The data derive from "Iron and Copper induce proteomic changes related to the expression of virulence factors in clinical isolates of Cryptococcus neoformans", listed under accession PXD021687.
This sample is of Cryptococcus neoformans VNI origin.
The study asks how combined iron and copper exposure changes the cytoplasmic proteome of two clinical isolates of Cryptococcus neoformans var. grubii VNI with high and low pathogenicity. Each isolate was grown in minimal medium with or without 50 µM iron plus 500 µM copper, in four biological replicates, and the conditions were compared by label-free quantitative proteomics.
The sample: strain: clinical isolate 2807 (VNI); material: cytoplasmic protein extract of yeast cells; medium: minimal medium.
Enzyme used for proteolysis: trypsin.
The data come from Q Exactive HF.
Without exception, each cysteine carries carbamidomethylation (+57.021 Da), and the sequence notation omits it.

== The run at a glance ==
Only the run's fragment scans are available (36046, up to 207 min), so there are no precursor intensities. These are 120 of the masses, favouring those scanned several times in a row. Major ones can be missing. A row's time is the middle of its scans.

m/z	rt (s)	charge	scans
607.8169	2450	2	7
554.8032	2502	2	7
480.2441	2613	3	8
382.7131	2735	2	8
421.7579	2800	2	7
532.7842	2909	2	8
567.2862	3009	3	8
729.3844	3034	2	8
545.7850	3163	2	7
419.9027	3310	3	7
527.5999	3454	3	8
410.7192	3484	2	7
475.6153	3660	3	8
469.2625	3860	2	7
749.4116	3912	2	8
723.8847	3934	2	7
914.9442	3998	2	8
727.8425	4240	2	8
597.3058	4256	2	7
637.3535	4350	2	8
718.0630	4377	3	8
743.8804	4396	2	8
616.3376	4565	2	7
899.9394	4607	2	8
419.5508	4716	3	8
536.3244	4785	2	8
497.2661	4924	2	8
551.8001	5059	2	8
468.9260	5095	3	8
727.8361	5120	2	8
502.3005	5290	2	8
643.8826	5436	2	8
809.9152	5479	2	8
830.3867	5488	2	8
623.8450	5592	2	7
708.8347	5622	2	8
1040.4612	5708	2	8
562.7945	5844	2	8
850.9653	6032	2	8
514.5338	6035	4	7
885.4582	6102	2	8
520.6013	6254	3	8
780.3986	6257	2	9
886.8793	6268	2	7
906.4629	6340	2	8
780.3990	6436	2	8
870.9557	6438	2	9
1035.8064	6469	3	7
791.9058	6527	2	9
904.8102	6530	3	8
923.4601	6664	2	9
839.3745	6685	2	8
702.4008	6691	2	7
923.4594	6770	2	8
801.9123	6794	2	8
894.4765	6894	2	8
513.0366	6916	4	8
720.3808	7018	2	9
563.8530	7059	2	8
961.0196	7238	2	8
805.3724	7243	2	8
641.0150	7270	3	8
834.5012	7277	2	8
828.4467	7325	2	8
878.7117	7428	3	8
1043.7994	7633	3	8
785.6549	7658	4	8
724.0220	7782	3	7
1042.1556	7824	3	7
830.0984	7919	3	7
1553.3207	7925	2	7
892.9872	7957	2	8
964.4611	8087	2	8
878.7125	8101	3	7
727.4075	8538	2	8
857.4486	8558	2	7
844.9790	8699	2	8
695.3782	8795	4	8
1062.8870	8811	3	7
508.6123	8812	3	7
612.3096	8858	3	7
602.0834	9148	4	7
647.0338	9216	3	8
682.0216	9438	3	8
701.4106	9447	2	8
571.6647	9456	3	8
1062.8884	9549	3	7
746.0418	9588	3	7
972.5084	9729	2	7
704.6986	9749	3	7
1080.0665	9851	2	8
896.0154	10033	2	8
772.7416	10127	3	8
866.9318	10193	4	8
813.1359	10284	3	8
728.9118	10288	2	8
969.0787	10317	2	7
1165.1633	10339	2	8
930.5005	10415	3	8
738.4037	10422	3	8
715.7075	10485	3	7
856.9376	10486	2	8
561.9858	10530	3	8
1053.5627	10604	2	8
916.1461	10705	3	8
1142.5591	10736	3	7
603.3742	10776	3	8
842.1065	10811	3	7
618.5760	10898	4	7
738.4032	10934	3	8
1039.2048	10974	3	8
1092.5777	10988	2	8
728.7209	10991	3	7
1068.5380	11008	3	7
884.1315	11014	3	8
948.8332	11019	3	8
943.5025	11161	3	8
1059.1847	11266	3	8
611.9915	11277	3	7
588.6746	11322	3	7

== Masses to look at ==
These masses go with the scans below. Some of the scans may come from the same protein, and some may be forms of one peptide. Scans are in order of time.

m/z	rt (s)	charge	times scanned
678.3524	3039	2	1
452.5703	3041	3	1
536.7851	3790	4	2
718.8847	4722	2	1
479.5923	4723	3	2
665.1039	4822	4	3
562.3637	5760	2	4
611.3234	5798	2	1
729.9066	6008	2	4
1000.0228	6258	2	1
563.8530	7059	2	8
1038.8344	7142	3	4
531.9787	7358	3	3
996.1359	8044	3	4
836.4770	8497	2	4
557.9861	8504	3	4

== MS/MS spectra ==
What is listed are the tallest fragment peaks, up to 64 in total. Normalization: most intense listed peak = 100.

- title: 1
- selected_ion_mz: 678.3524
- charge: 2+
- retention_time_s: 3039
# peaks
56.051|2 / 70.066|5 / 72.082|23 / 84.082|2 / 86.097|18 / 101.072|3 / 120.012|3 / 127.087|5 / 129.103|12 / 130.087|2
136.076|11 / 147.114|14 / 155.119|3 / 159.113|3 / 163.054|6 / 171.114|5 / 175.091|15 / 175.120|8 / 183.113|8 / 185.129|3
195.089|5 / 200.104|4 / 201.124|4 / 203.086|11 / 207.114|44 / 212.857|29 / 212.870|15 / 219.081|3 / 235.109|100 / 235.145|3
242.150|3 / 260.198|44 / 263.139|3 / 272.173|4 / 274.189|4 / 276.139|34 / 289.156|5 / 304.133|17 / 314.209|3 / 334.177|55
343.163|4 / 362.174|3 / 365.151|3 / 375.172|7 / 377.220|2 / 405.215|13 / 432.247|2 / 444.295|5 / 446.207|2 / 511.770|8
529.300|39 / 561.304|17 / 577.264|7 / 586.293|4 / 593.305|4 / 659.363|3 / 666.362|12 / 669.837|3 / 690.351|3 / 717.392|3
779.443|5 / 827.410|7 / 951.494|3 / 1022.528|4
Candidates:
* AYVAGDIHPGDLK	99%
Peak annotations: 70.07 = Imm-P, 72.08 = Imm-V, 84.08 = Imm-K-NH3, 86.10 = Imm-L/I, 129.10 = y1-H2O, 130.09 = y1-NH3, 136.08 = Imm-Y, 147.11 = y1, 171.11 = int(VA), 207.11 = a2, 235.11 = b2, 235.15 = int(YV-CO), 260.20 = y2, 263.14 = int(YV), 334.18 = b3, 343.16 = int(VAGD), 377.22 = a4, 405.22 = b4, 432.25 = y4, 511.77 = y10^2+, 529.30 = y5, 561.30 = y11^2+, 577.26 = b6, 666.36 = y6, 669.84 = prec-NH3^2+, 690.35 = b7, 779.44 = y7, 827.41 = b8, 951.49 = y9, 1022.53 = y10

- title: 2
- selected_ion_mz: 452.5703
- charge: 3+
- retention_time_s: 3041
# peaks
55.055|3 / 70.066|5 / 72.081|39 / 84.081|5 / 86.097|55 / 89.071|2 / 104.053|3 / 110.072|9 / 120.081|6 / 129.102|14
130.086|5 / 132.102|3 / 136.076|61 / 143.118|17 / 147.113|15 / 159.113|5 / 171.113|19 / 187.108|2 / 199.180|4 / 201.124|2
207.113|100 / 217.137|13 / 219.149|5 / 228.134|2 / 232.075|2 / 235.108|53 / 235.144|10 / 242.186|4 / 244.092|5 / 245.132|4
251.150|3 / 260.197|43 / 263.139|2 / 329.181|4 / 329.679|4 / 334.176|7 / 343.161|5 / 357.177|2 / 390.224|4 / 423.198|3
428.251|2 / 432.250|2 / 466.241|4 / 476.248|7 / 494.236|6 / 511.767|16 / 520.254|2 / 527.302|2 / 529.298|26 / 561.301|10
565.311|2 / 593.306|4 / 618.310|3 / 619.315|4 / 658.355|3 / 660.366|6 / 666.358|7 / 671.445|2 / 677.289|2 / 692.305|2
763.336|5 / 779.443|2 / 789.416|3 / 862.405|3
The same neutral mass as scan 1, at another charge and at about the same time. Recurring here: scan 1's y1, y2, y4, y5, y6, y7, y10^2+ and y11^2+.
Candidates:
* AYVAGDIHPGDLK	99%
Peak annotations: 70.07 = Imm-P, 72.08 = Imm-V, 84.08 = Imm-K-NH3, 86.10 = Imm-L/I, 110.07 = Imm-H, 129.10 = y1-H2O, 130.09 = y1-NH3, 136.08 = Imm-Y, 143.12 = int(VA-CO), 147.11 = y1, 171.11 = int(VA), 207.11 = a2, 228.13 = int(VAG), 235.11 = b2, 235.14 = int(YV-CO), 242.19 = y2-H2O, 244.09 = int(AGD), 251.15 = int(IH), 260.20 = y2, 263.14 = int(YV), 334.18 = b3, 343.16 = int(VAGD), 357.18 = int(AGDI), 390.22 = y7^2+, 423.20 = int(GDIH), 432.25 = y4, 476.25 = y9^2+, 511.77 = y10^2+, 529.30 = y5, 561.30 = y11^2+, 666.36 = y6, 779.44 = y7

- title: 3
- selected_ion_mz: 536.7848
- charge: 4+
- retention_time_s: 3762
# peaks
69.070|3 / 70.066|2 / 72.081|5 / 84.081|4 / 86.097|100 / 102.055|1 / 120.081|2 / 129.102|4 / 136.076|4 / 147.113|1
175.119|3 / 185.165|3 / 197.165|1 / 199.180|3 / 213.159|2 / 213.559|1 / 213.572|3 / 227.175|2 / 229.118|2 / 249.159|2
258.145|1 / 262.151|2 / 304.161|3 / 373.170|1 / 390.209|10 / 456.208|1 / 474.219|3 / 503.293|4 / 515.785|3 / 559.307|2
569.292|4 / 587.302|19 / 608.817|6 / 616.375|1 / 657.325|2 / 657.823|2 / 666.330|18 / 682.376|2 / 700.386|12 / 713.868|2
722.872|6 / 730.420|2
Candidates: unknown

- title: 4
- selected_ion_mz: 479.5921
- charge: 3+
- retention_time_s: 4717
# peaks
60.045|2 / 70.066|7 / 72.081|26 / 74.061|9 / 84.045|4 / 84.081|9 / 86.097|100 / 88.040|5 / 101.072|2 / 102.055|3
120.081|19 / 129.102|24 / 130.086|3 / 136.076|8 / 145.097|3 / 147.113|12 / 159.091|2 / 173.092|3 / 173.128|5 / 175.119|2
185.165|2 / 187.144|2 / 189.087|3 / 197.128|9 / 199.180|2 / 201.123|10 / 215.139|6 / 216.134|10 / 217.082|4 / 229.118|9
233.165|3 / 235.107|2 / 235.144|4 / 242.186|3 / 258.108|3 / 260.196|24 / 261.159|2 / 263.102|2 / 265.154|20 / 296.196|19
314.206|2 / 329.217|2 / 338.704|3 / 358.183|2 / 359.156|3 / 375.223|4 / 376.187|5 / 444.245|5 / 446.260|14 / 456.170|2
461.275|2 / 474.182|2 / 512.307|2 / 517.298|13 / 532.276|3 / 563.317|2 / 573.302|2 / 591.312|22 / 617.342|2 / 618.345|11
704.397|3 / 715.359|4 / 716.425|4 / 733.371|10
Candidates:
* SKIDFLDTAADIK	99%
Peak annotations: 60.05 = a1, 74.06 = y1^2+, 84.08 = Imm-K-NH3, 86.10 = Imm-L/I, 88.04 = Imm-D, 120.08 = Imm-F, 129.10 = y1-H2O, 130.09 = y1-NH3, 145.10 = int(TA-CO), 147.11 = y1, 173.09 = int(TA), 189.09 = int(DT-CO), 201.12 = int(ID-CO), 216.13 = b2, 217.08 = int(DT), 229.12 = int(ID), 233.17 = int(FL-CO), 235.11 = int(DF-CO), 242.19 = y2-H2O, 258.11 = int(AAD), 260.20 = y2, 261.16 = int(FL), 263.10 = int(DF), 329.22 = b3, 358.18 = y7-H2O^2+, 359.16 = int(DTAA), 375.22 = y3, 376.19 = int(IDF), 444.25 = b4, 446.26 = y4, 517.30 = y5, 563.32 = a5, 573.30 = b5-H2O, 591.31 = b5, 618.35 = y6, 704.40 = b6, 715.36 = y7-H2O, 733.37 = y7

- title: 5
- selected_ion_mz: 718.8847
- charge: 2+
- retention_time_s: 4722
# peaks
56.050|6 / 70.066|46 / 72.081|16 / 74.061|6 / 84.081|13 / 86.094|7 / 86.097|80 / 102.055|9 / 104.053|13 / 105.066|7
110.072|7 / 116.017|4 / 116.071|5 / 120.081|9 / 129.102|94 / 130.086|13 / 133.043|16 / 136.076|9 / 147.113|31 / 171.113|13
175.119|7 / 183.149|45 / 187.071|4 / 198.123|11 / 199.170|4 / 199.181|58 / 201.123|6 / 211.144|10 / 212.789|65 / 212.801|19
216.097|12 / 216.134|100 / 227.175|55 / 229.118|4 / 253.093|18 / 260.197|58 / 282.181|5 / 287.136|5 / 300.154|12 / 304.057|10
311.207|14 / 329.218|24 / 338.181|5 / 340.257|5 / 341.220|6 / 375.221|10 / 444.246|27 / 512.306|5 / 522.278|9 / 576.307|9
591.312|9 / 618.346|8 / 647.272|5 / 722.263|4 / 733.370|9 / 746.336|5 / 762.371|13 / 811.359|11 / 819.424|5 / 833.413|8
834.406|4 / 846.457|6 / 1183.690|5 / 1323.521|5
The same neutral mass as scan 4, at another charge and at about the same time. Shared peaks include scan 4's b3, b4, b5, y1, y2, y3, y6 and y7.
Candidates:
* SKIDFLDTAADIK	99%
Peak annotations: 74.06 = Imm-T, 84.08 = Imm-K-NH3, 86.10 = Imm-L/I, 120.08 = Imm-F, 129.10 = y1-H2O, 130.09 = y1-NH3, 147.11 = y1, 198.12 = b2-H2O, 216.13 = b2, 260.20 = y2, 300.15 = int(ADI), 311.21 = b3-H2O, 329.22 = b3, 375.22 = y3, 444.25 = b4, 591.31 = b5, 618.35 = y6, 733.37 = y7, 819.42 = b7, 846.46 = y8

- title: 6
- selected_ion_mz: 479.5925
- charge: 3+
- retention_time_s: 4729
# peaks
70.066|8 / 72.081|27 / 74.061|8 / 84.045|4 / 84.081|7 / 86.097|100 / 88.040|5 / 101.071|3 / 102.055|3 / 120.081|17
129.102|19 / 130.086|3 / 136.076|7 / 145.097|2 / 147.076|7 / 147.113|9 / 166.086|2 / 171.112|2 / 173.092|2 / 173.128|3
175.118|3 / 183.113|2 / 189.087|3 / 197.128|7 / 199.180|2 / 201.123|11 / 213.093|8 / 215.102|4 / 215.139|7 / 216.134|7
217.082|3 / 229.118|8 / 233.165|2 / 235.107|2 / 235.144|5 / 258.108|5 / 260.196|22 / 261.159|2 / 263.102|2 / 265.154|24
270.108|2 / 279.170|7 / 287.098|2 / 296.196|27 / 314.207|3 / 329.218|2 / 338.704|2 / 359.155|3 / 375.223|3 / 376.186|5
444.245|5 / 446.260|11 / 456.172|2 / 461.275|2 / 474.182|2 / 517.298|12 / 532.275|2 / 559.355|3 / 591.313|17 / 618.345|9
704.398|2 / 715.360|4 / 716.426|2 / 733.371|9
Same neutral mass as scan 5, in a different charge state and at about the same time. Shared peaks include scan 5's b3, b4, b5, y1, y2, y3, y6 and y7.
Candidates:
* SKIDFLDTAADIK	99%
Peak annotations: 74.06 = y1^2+, 84.08 = Imm-K-NH3, 86.10 = Imm-L/I, 88.04 = Imm-D, 120.08 = Imm-F, 129.10 = y1-H2O, 130.09 = y1-NH3, 145.10 = int(TA-CO), 147.11 = y1, 173.09 = int(TA), 189.09 = int(DT-CO), 201.12 = int(ID-CO), 216.13 = b2, 217.08 = int(DT), 229.12 = int(ID), 233.17 = int(FL-CO), 235.11 = int(DF-CO), 258.11 = int(AAD), 260.20 = y2, 261.16 = int(FL), 263.10 = int(DF), 329.22 = b3, 359.16 = int(DTAA), 375.22 = y3, 376.19 = int(IDF), 444.25 = b4, 446.26 = y4, 517.30 = y5, 591.31 = b5, 618.35 = y6, 704.40 = b6, 715.36 = y7-H2O, 733.37 = y7

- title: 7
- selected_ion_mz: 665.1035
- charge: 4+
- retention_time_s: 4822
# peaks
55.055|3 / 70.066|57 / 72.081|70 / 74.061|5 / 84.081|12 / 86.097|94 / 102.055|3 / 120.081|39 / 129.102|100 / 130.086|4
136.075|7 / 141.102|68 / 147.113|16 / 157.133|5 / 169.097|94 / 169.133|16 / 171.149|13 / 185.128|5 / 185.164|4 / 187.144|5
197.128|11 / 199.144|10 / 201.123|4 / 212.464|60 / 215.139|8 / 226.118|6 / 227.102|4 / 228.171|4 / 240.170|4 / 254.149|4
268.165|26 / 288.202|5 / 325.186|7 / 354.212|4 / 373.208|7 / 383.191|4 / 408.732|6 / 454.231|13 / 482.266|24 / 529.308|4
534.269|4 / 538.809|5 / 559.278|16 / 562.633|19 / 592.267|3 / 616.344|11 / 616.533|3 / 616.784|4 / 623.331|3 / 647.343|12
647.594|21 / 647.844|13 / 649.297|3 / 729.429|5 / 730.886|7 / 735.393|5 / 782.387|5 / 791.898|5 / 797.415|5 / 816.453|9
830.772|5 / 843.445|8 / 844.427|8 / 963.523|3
Candidates:
* APVGEGSFVKPGAPEGTIFSISRPEK	99%
Peak annotations: 70.07 = Imm-P, 72.08 = Imm-V, 74.06 = y1^2+, 84.08 = Imm-K-NH3, 86.10 = Imm-L/I, 102.06 = Imm-E, 120.08 = Imm-F, 129.10 = y1-H2O, 130.09 = y1-NH3, 141.10 = a2, 147.11 = y1, 169.10 = b2, 169.13 = int(PV-CO), 187.14 = int(TI-CO), 197.13 = int(PV), 201.12 = int(SI), 215.14 = int(TI), 226.12 = int(PGA), 227.10 = int(PE), 228.17 = int(VK), 240.17 = a3, 254.15 = int(PVG), 268.17 = b3, 325.19 = b4, 354.21 = int(KPGA), 373.21 = y3, 383.19 = int(PVGE), 408.73 = y7^2+, 454.23 = b5, 482.27 = y8^2+, 529.31 = y4, 538.81 = y9^2+, 562.63 = y16^3+, 616.34 = y5, 647.34 = y25^4+, 647.59 = y25^4+ iso1, 647.84 = b14^2+, 729.43 = y6, 730.89 = y13^2+, 735.39 = y21^3+, 782.39 = b17-H2O^2+, 797.42 = y23^3+, 816.45 = y7, 843.45 = y16^2+, 844.43 = b9, 963.52 = y8

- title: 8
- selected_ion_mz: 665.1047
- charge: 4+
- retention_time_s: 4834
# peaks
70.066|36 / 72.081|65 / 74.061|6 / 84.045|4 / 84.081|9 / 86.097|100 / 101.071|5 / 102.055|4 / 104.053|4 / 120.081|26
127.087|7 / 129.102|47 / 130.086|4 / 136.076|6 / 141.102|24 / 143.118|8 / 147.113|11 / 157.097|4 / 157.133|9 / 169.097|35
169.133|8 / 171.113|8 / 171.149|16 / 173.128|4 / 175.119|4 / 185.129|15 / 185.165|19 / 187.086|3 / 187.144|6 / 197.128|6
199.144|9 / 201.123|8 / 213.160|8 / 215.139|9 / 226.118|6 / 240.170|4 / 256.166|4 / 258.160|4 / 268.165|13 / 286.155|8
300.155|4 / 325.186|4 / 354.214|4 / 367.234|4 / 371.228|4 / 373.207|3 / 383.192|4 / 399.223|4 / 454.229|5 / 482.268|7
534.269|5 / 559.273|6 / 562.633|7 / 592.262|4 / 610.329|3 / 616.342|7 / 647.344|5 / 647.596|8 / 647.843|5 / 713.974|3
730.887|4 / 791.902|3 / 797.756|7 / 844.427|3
The same precursor as scan 7 and at about the same time. Shared peaks include that scan's y1, y1^2+, y3, y5, y8^2+, y13^2+, y16^3+ and y25^4+.
Candidates:
* APVGEGSFVKPGAPEGTIFSISRPEK	90%
Peak annotations: 70.07 = Imm-P, 72.08 = Imm-V, 74.06 = y1^2+, 84.05 = Imm-E-H2O, 84.08 = Imm-K-NH3, 86.10 = Imm-L/I, 102.06 = Imm-E, 120.08 = Imm-F, 129.10 = y1-H2O, 130.09 = y1-NH3, 141.10 = a2, 147.11 = y1, 157.10 = int(VG), 169.10 = b2, 169.13 = int(PV-CO), 173.13 = int(SI-CO), 187.14 = int(TI-CO), 197.13 = int(PV), 201.12 = int(SI), 215.14 = int(TI), 226.12 = int(PGA), 240.17 = a3, 268.17 = b3, 325.19 = b4, 354.21 = int(KPGA), 373.21 = y3, 383.19 = int(PVGE), 454.23 = b5, 482.27 = y8^2+, 562.63 = y16^3+, 616.34 = y5, 647.34 = y25^4+, 647.60 = y25^4+ iso1, 647.84 = b14^2+, 730.89 = y13^2+, 844.43 = b9

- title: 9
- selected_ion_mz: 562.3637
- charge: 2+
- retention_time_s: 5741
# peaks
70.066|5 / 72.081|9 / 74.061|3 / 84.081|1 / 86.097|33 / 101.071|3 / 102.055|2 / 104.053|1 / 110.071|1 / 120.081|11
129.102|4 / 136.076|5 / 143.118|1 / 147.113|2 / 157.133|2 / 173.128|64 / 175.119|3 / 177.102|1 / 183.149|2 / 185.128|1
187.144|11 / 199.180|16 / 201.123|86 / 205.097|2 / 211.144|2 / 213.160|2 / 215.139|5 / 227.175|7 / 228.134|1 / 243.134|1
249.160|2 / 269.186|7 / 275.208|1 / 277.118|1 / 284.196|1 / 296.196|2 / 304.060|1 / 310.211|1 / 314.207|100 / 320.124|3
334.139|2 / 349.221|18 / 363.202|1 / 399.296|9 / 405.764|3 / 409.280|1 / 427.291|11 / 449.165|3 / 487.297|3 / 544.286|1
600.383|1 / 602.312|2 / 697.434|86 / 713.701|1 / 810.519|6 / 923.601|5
Candidates:
* TVLIPIQALR	99%
Peak annotations: 70.07 = Imm-P, 72.08 = Imm-V, 74.06 = a1, 86.10 = Imm-L/I, 101.07 = Imm-Q, 157.13 = int(AL-CO), 173.13 = a2, 175.12 = y1, 183.15 = int(IP-CO), 185.13 = int(AL), 199.18 = int(LI-CO), 201.12 = b2, 211.14 = int(IP), 213.16 = int(VL), 227.18 = int(LI), 296.20 = b3-H2O, 314.21 = b3, 349.22 = y6^2+, 399.30 = a4, 405.76 = y7^2+, 409.28 = b4-H2O, 427.29 = b4, 487.30 = y4, 600.38 = y5, 697.43 = y6, 810.52 = y7, 923.60 = y8

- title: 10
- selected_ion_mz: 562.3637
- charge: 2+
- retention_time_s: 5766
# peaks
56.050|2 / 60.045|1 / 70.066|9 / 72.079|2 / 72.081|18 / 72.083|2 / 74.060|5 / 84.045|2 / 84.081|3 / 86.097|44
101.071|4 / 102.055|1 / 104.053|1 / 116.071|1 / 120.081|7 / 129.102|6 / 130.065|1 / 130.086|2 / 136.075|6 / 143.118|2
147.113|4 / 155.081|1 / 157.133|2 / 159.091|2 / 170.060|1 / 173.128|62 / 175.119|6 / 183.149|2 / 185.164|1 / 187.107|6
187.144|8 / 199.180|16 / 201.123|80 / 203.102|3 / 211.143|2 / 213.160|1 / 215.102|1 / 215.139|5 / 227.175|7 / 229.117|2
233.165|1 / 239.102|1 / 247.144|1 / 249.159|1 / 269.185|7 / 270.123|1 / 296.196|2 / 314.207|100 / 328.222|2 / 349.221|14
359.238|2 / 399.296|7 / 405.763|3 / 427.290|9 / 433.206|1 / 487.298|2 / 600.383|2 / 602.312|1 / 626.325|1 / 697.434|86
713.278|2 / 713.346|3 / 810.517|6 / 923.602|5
Same precursor as scan 9 and at about the same time. Shared peaks include scan 9's y1, y4, y5, y6, y6^2+, y7, y7^2+ and y8.
Candidates:
* TVLIPIQALR	99%
Peak annotations: 70.07 = Imm-P, 72.08 = Imm-V, 74.06 = a1, 84.05 = Imm-Q-NH3, 86.10 = Imm-L/I, 101.07 = Imm-Q, 173.13 = a2, 175.12 = y1, 183.15 = int(IP-CO), 185.16 = int(VL-CO), 199.18 = int(LI-CO), 201.12 = b2, 211.14 = int(IP), 213.16 = int(VL), 227.18 = int(LI), 296.20 = b3-H2O, 314.21 = b3, 349.22 = y6^2+, 359.24 = y3, 399.30 = a4, 405.76 = y7^2+, 427.29 = b4, 487.30 = y4, 600.38 = y5, 697.43 = y6, 810.52 = y7, 923.60 = y8

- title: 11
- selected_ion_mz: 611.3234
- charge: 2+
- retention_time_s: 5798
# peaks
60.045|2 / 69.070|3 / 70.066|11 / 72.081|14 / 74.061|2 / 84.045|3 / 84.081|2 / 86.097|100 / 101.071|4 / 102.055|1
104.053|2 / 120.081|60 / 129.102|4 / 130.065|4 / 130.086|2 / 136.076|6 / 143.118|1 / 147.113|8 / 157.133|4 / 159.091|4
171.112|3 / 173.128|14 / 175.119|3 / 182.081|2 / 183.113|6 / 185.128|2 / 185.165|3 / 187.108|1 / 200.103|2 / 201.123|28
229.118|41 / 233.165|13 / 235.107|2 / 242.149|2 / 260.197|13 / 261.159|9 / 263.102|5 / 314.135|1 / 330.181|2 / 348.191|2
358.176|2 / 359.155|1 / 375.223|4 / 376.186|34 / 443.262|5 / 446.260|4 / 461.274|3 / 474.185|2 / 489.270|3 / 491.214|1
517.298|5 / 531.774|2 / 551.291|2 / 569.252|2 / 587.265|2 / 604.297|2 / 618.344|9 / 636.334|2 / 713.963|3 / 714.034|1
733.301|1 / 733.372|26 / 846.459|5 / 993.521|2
Against scan 4, the neutral mass is about 215.12 Da lighter. Shared peaks include that scan's y1, y2, y3, y4, y5, y6 and y7. Shifted by that mass: scan 4's b4 to 229.12 (b2 here), b5 to 376.19 (b3 here), b6 to 489.27 (b4 here).
Candidates:
* IDFLDTAADIK	99%
Peak annotations: 74.06 = Imm-T, 84.08 = Imm-K-NH3, 86.10 = Imm-L/I, 120.08 = Imm-F, 129.10 = y1-H2O, 130.09 = y1-NH3, 147.11 = y1, 201.12 = a2, 229.12 = b2, 233.17 = int(FL-CO), 235.11 = int(DF-CO), 260.20 = y2, 261.16 = int(FL), 263.10 = int(DF), 348.19 = a3, 358.18 = b3-H2O, 359.16 = int(DTAA), 375.22 = y3, 376.19 = b3, 446.26 = y4, 461.27 = a4, 489.27 = b4, 491.21 = int(DFLD), 517.30 = y5, 604.30 = b5, 618.34 = y6, 733.37 = y7, 846.46 = y8, 993.52 = y9

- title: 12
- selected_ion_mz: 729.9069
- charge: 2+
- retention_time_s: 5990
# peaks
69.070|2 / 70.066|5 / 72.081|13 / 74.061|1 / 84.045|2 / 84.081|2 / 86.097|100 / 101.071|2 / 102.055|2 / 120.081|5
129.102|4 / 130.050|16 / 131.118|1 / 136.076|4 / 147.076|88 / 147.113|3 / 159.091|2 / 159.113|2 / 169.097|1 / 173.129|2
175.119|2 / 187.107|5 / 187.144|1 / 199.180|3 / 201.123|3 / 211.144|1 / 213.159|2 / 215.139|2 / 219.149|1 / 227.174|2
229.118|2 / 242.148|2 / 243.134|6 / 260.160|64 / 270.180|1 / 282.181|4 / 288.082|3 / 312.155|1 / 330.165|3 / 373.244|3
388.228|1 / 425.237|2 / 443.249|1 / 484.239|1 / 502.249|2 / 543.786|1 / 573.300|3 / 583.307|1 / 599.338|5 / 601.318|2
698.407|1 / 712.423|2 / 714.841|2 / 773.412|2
Candidates: none found

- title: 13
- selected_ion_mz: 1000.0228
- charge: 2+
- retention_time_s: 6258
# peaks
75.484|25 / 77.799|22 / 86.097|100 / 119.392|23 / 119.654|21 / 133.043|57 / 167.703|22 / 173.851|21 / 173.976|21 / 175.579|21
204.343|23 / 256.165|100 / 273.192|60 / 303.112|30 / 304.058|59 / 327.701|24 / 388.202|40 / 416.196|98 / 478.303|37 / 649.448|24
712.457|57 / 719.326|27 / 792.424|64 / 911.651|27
Candidates:
* AALCPPGEVENNGVIAFIK	60%
Peak annotations: 86.10 = Imm-L/I, 133.04 = Imm-C(cam), 256.17 = b3, 388.20 = a4, 416.20 = b4, 478.30 = y4, 792.42 = y15^2+

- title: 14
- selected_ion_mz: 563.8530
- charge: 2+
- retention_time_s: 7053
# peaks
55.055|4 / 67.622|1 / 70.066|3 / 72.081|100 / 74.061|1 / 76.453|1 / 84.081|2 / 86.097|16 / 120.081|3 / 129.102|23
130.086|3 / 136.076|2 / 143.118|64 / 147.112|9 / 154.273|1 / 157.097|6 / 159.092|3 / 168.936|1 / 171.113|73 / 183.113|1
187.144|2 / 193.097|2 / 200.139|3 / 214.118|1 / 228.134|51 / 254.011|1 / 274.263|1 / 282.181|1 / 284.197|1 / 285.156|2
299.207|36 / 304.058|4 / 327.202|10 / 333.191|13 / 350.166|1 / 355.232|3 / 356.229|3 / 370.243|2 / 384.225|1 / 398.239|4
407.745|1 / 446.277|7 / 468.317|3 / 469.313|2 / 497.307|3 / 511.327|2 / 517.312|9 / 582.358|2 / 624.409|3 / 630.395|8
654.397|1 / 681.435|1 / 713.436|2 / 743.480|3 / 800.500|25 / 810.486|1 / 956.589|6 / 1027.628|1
Candidates:
* VAGVGLLALWK	99%
Peak annotations: 72.08 = Imm-V, 84.08 = Imm-K-NH3, 86.10 = Imm-L/I, 129.10 = y1-H2O, 130.09 = y1-NH3, 143.12 = a2, 147.11 = y1, 157.10 = int(GV), 159.09 = Imm-W, 171.11 = b2, 200.14 = a3, 214.12 = int(GVG), 228.13 = b3, 284.20 = int(GLL), 285.16 = int(AGVG), 299.21 = a4, 327.20 = b4, 333.19 = y2, 355.23 = int(GLLA), 356.23 = a5, 384.23 = b5, 446.28 = y3, 469.31 = a6, 497.31 = b6, 517.31 = y4, 630.40 = y5, 743.48 = y6, 800.50 = y7, 956.59 = y9, 1027.63 = y10

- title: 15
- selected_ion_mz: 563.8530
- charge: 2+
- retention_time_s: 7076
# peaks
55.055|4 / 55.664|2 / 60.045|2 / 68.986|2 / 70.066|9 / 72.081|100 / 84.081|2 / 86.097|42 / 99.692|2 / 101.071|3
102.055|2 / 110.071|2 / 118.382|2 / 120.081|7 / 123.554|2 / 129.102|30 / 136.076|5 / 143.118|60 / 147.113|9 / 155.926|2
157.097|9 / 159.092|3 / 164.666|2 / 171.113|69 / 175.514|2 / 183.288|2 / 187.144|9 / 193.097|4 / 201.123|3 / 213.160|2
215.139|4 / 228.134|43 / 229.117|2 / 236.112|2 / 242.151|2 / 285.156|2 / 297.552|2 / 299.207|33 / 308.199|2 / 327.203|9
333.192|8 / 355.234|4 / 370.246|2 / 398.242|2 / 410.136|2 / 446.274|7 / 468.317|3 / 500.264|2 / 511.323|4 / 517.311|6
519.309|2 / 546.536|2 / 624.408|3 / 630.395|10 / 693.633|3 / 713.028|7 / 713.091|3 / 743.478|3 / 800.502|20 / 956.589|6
The same precursor as scan 14 and at about the same time. The peaks in common include scan 14's y1, y2, y3, y4, y5, y6, y7 and y9.
Candidates:
* VAGVGLLALWK	99%
Peak annotations: 72.08 = Imm-V, 84.08 = Imm-K-NH3, 86.10 = Imm-L/I, 129.10 = y1-H2O, 143.12 = a2, 147.11 = y1, 157.10 = int(GV), 159.09 = Imm-W, 171.11 = b2, 228.13 = b3, 285.16 = int(AGVG), 299.21 = a4, 327.20 = b4, 333.19 = y2, 355.23 = int(GLLA), 446.27 = y3, 517.31 = y4, 630.40 = y5, 743.48 = y6, 800.50 = y7, 956.59 = y9

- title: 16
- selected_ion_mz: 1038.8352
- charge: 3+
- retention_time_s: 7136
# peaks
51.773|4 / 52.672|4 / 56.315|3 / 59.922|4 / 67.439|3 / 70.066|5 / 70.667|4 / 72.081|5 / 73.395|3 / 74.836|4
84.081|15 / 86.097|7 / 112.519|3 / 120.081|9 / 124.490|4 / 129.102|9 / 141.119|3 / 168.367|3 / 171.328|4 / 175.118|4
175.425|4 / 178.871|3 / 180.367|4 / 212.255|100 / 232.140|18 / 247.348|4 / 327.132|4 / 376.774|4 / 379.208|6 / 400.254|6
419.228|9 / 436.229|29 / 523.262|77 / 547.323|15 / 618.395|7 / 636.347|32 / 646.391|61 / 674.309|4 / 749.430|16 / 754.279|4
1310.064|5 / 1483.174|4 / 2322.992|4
Candidates:
* KVTAFVPNDGCLNFTDENDEVLISGFGR	90%
Peak annotations: 70.07 = Imm-P, 72.08 = Imm-V, 84.08 = Imm-K-NH3, 86.10 = Imm-L/I, 120.08 = Imm-F, 175.12 = y1, 232.14 = y2, 327.13 = int(PND), 379.21 = y3, 400.25 = b4, 419.23 = int(VTAF), 436.23 = y4, 523.26 = y5, 547.32 = b5, 618.40 = a6, 636.35 = y6, 646.39 = b6, 749.43 = y7

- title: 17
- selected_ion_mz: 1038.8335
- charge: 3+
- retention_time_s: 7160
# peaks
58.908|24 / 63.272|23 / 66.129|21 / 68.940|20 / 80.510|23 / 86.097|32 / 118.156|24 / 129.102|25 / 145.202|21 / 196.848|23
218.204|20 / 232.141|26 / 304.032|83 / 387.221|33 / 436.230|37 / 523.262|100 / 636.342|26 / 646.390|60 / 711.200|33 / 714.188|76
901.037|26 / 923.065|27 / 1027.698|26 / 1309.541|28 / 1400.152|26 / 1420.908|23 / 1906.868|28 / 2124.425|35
The same precursor as scan 16 and at about the same time. The peaks in common include that scan's b6, y2, y4, y5 and y6.
Candidates:
* KVTAFVPNDGCLNFTDENDEVLISGFGR	60%
Peak annotations: 86.10 = Imm-L/I, 232.14 = y2, 436.23 = y4, 523.26 = y5, 636.34 = y6, 646.39 = b6

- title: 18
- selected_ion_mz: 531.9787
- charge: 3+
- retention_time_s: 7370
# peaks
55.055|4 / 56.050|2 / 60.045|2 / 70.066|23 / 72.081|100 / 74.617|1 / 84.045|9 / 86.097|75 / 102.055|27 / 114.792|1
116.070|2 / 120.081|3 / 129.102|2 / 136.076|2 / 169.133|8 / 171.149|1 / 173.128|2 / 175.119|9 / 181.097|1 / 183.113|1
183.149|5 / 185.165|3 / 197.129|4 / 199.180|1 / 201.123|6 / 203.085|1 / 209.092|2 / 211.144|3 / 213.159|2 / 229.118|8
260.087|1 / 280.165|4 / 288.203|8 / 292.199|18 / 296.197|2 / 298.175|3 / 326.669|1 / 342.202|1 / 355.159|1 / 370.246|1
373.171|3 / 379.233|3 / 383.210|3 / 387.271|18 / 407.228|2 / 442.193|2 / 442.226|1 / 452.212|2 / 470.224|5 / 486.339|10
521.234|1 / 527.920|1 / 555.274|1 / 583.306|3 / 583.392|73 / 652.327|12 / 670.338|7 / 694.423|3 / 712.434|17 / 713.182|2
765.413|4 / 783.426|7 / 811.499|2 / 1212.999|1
Candidates: unassigned

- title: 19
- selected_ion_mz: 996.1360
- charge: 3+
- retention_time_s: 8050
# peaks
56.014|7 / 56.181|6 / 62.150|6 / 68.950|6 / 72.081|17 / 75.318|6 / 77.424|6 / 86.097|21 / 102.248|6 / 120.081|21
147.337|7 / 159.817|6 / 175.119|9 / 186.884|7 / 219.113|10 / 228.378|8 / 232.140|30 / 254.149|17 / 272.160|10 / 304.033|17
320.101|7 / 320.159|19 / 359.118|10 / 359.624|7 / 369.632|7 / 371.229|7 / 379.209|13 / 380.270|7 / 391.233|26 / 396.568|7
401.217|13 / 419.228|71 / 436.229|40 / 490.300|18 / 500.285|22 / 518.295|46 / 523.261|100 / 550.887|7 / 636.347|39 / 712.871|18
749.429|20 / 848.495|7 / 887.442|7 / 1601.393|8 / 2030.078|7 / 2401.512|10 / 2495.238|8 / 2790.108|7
Relative to scan 16, this peptide measures about 128.10 Da lighter. Recurring here: that scan's y1, y2, y3, y4, y5, y6 and y7. Shifted by that mass: that scan's b4 to 272.16 (b3 here), b5 to 419.23 (b4 here), b6 to 518.30 (b5 here).
Candidates:
* VTAFVPNDGCLNFTDENDEVLISGFGR	90%
Peak annotations: 72.08 = Imm-V, 86.10 = Imm-L/I, 120.08 = Imm-F, 175.12 = y1, 219.11 = int(AF), 232.14 = y2, 254.15 = b3-H2O, 272.16 = b3, 320.16 = int(TAF), 359.12 = int(DEN), 371.23 = int(LISG), 379.21 = y3, 391.23 = a4, 401.22 = b4-H2O, 419.23 = b4, 436.23 = y4, 490.30 = a5, 500.29 = b5-H2O, 518.30 = b5, 523.26 = y5, 636.35 = y6, 749.43 = y7, 848.50 = y8

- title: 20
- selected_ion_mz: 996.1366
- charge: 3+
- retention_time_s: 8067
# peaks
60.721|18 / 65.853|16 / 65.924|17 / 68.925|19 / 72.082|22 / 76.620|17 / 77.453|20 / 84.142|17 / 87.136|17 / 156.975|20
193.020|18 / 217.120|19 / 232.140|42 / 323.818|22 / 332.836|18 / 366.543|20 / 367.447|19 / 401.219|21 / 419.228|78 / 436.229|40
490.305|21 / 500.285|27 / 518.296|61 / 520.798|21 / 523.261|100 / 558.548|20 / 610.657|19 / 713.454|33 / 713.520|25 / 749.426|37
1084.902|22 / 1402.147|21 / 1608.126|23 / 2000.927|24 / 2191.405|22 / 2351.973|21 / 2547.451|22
The same precursor as scan 19 and at about the same time. Shared peaks include scan 19's b4, b5, y2, y4, y5 and y7.
Candidates:
* VTAFVPNDGCLNFTDENDEVLISGFGR	60%
Peak annotations: 72.08 = Imm-V, 232.14 = y2, 401.22 = b4-H2O, 419.23 = b4, 436.23 = y4, 500.29 = b5-H2O, 518.30 = b5, 523.26 = y5, 749.43 = y7

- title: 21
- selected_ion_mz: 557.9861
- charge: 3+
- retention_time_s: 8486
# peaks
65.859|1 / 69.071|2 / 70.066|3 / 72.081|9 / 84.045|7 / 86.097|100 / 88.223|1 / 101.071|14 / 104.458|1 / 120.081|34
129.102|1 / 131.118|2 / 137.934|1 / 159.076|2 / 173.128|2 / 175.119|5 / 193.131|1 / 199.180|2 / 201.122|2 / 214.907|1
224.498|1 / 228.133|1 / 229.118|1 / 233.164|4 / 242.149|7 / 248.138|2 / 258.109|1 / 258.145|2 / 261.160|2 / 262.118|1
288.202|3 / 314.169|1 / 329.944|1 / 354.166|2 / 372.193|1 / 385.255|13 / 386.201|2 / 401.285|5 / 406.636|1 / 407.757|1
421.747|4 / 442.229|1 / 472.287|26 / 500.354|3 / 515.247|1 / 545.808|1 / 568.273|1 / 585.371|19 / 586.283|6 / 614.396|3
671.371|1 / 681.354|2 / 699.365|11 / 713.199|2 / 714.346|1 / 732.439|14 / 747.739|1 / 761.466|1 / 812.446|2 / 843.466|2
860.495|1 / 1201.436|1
Candidates:
* TGVQEALIQFLSPIR	99%
Peak annotations: 70.07 = Imm-P, 72.08 = Imm-V, 84.05 = Imm-E-H2O, 86.10 = Imm-L/I, 101.07 = Imm-Q, 120.08 = Imm-F, 159.08 = b2, 173.13 = int(LS-CO), 175.12 = y1, 193.13 = y3^2+, 201.12 = int(LS), 228.13 = y4-NH3^2+, 233.16 = int(FL-CO), 242.15 = int(IQ), 258.11 = int(QE), 258.15 = b3, 261.16 = int(FL), 288.20 = y2, 314.17 = int(EAL), 385.26 = y3, 386.20 = b4, 421.75 = y7-H2O^2+, 442.23 = int(QEAL), 472.29 = y4, 515.25 = b5, 568.27 = b6-H2O, 585.37 = y5, 586.28 = b6, 671.37 = a7, 681.35 = b7-H2O, 699.37 = b7, 732.44 = y6, 812.45 = b8, 843.47 = y7-NH3, 860.50 = y7

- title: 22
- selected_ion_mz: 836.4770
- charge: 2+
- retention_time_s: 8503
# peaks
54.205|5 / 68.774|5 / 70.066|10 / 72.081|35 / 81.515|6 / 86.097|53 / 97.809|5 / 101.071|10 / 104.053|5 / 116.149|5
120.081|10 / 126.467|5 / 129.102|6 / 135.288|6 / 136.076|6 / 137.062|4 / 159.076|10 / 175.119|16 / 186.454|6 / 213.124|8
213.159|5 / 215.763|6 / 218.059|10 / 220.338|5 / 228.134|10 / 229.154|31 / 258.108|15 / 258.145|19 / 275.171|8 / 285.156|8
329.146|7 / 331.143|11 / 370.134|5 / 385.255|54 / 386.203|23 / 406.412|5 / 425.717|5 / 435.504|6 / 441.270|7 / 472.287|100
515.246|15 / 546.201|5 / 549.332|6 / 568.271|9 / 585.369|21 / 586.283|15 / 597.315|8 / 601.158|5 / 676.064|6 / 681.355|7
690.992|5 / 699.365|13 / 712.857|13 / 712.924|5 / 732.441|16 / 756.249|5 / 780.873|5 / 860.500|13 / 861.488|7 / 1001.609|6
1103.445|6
The same neutral mass as scan 21, in a different charge state and at about the same time. Shared peaks include scan 21's b6, b7, y1, y3, y4, y5, y6 and y7.
Candidates:
* TGVQEALIQFLSPIR	99%
Peak annotations: 70.07 = Imm-P, 72.08 = Imm-V, 86.10 = Imm-L/I, 101.07 = Imm-Q, 120.08 = Imm-F, 159.08 = b2, 175.12 = y1, 228.13 = int(VQ), 258.11 = int(QE), 258.15 = b3, 285.16 = int(GVQ), 329.15 = int(QEA), 385.26 = y3, 386.20 = b4, 472.29 = y4, 515.25 = b5, 568.27 = b6-H2O, 585.37 = y5, 586.28 = b6, 681.36 = b7-H2O, 699.37 = b7, 732.44 = y6, 860.50 = y7

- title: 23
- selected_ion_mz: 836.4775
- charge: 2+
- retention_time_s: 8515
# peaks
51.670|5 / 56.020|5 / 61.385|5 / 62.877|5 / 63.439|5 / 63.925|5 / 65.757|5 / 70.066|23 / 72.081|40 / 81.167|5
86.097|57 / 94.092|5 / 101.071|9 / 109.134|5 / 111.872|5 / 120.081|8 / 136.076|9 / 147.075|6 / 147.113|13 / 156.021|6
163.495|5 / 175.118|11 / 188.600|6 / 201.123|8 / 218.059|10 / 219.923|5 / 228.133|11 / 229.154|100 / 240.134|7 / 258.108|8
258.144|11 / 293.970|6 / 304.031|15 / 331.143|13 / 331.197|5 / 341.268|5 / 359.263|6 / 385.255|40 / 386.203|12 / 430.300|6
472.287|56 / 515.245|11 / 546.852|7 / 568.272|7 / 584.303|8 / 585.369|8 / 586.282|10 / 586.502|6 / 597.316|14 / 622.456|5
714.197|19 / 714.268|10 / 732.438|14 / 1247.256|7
Same precursor as scan 22 and at about the same time. The peaks in common include that scan's b4, b5, b6, y1, y3, y4, y5 and y6.
Candidates:
* TGVQEALIQFLSPIR	99%
Peak annotations: 70.07 = Imm-P, 72.08 = Imm-V, 86.10 = Imm-L/I, 101.07 = Imm-Q, 120.08 = Imm-F, 175.12 = y1, 201.12 = int(LS), 228.13 = int(VQ), 240.13 = b3-H2O, 258.11 = int(QE), 258.14 = b3, 385.26 = y3, 386.20 = b4, 472.29 = y4, 515.25 = b5, 568.27 = b6-H2O, 585.37 = y5, 586.28 = b6, 732.44 = y6

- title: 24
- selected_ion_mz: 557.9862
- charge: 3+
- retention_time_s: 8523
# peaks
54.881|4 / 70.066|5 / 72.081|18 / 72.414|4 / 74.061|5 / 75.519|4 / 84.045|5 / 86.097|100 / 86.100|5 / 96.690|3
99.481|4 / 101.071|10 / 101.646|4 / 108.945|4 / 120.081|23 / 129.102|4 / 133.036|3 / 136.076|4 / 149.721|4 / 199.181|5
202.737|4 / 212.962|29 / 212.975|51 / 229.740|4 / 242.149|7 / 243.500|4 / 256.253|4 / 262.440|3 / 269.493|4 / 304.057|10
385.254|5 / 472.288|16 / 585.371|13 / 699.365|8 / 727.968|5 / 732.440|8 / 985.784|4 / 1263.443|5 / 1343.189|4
Same precursor as scan 21. Recurring here: that scan's b7, y3, y4, y5 and y6.
Candidates:
* TGVQEALIQFLSPIR	90%
Peak annotations: 70.07 = Imm-P, 72.08 = Imm-V, 74.06 = a1, 84.05 = Imm-E-H2O, 86.10 = Imm-L/I, 101.07 = Imm-Q, 120.08 = Imm-F, 242.15 = int(IQ), 385.25 = y3, 472.29 = y4, 585.37 = y5, 699.37 = b7, 732.44 = y6

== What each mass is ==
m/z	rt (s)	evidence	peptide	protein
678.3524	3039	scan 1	AYVAGDIHPGDLK	Phosphoribosylaminoimidazole-succinocarboxamide synthase (J9VKS0)
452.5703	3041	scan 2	AYVAGDIHPGDLK	Phosphoribosylaminoimidazole-succinocarboxamide synthase (J9VKS0)
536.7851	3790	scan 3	unknown	-
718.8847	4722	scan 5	SKIDFLDTAADIK	Phosphoribosylaminoimidazole-succinocarboxamide synthase (J9VKS0)
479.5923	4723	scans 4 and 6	SKIDFLDTAADIK	Phosphoribosylaminoimidazole-succinocarboxamide synthase (J9VKS0)
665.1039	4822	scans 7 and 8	APVGEGSFVKPGAPEGTIFSISRPEK	Phosphoribosylaminoimidazole-succinocarboxamide synthase (J9VKS0)
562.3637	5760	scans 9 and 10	TVLIPIQALR	Phosphoribosylaminoimidazole-succinocarboxamide synthase (J9VKS0)
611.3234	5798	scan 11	IDFLDTAADIK	Phosphoribosylaminoimidazole-succinocarboxamide synthase (J9VKS0)
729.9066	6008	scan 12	unknown	-
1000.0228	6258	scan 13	AALCPPGEVENNGVIAFIK (uncertain)	Phosphoribosylaminoimidazole-succinocarboxamide synthase (J9VKS0), if the peptide is right
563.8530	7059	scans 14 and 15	VAGVGLLALWK	Small subunit ribosomal protein S23 (J9VPE0)
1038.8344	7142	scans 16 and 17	KVTAFVPNDGCLNFTDENDEVLISGFGR	Small subunit ribosomal protein S23 (J9VPE0)
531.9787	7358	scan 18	unknown	-
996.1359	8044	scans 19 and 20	VTAFVPNDGCLNFTDENDEVLISGFGR	Small subunit ribosomal protein S23 (J9VPE0)
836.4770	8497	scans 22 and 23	TGVQEALIQFLSPIR	Phosphoribosylaminoimidazole-succinocarboxamide synthase (J9VKS0)
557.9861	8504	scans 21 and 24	TGVQEALIQFLSPIR	Phosphoribosylaminoimidazole-succinocarboxamide synthase (J9VKS0)

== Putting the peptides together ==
- Scans 1, 2, 4, 5, 6, 7, 8, 9, 10, 11, 21, 22, 23 and 24: 6 peptides of Phosphoribosylaminoimidazole-succinocarboxamide synthase (CNAG_00143, J9VKS0). These scans cover residues 70-82, 106-115, 126-151 and 167-194 of its 647 residues. Scan 13 may belong here too.
- Scans 14, 15, 16 and 19: 3 peptides of Small subunit ribosomal protein S23 (CNAG_03127, J9VPE0). These scans cover residues 82-109 and 127-137 of its 145 residues. Scans 17 and 20 may belong here too.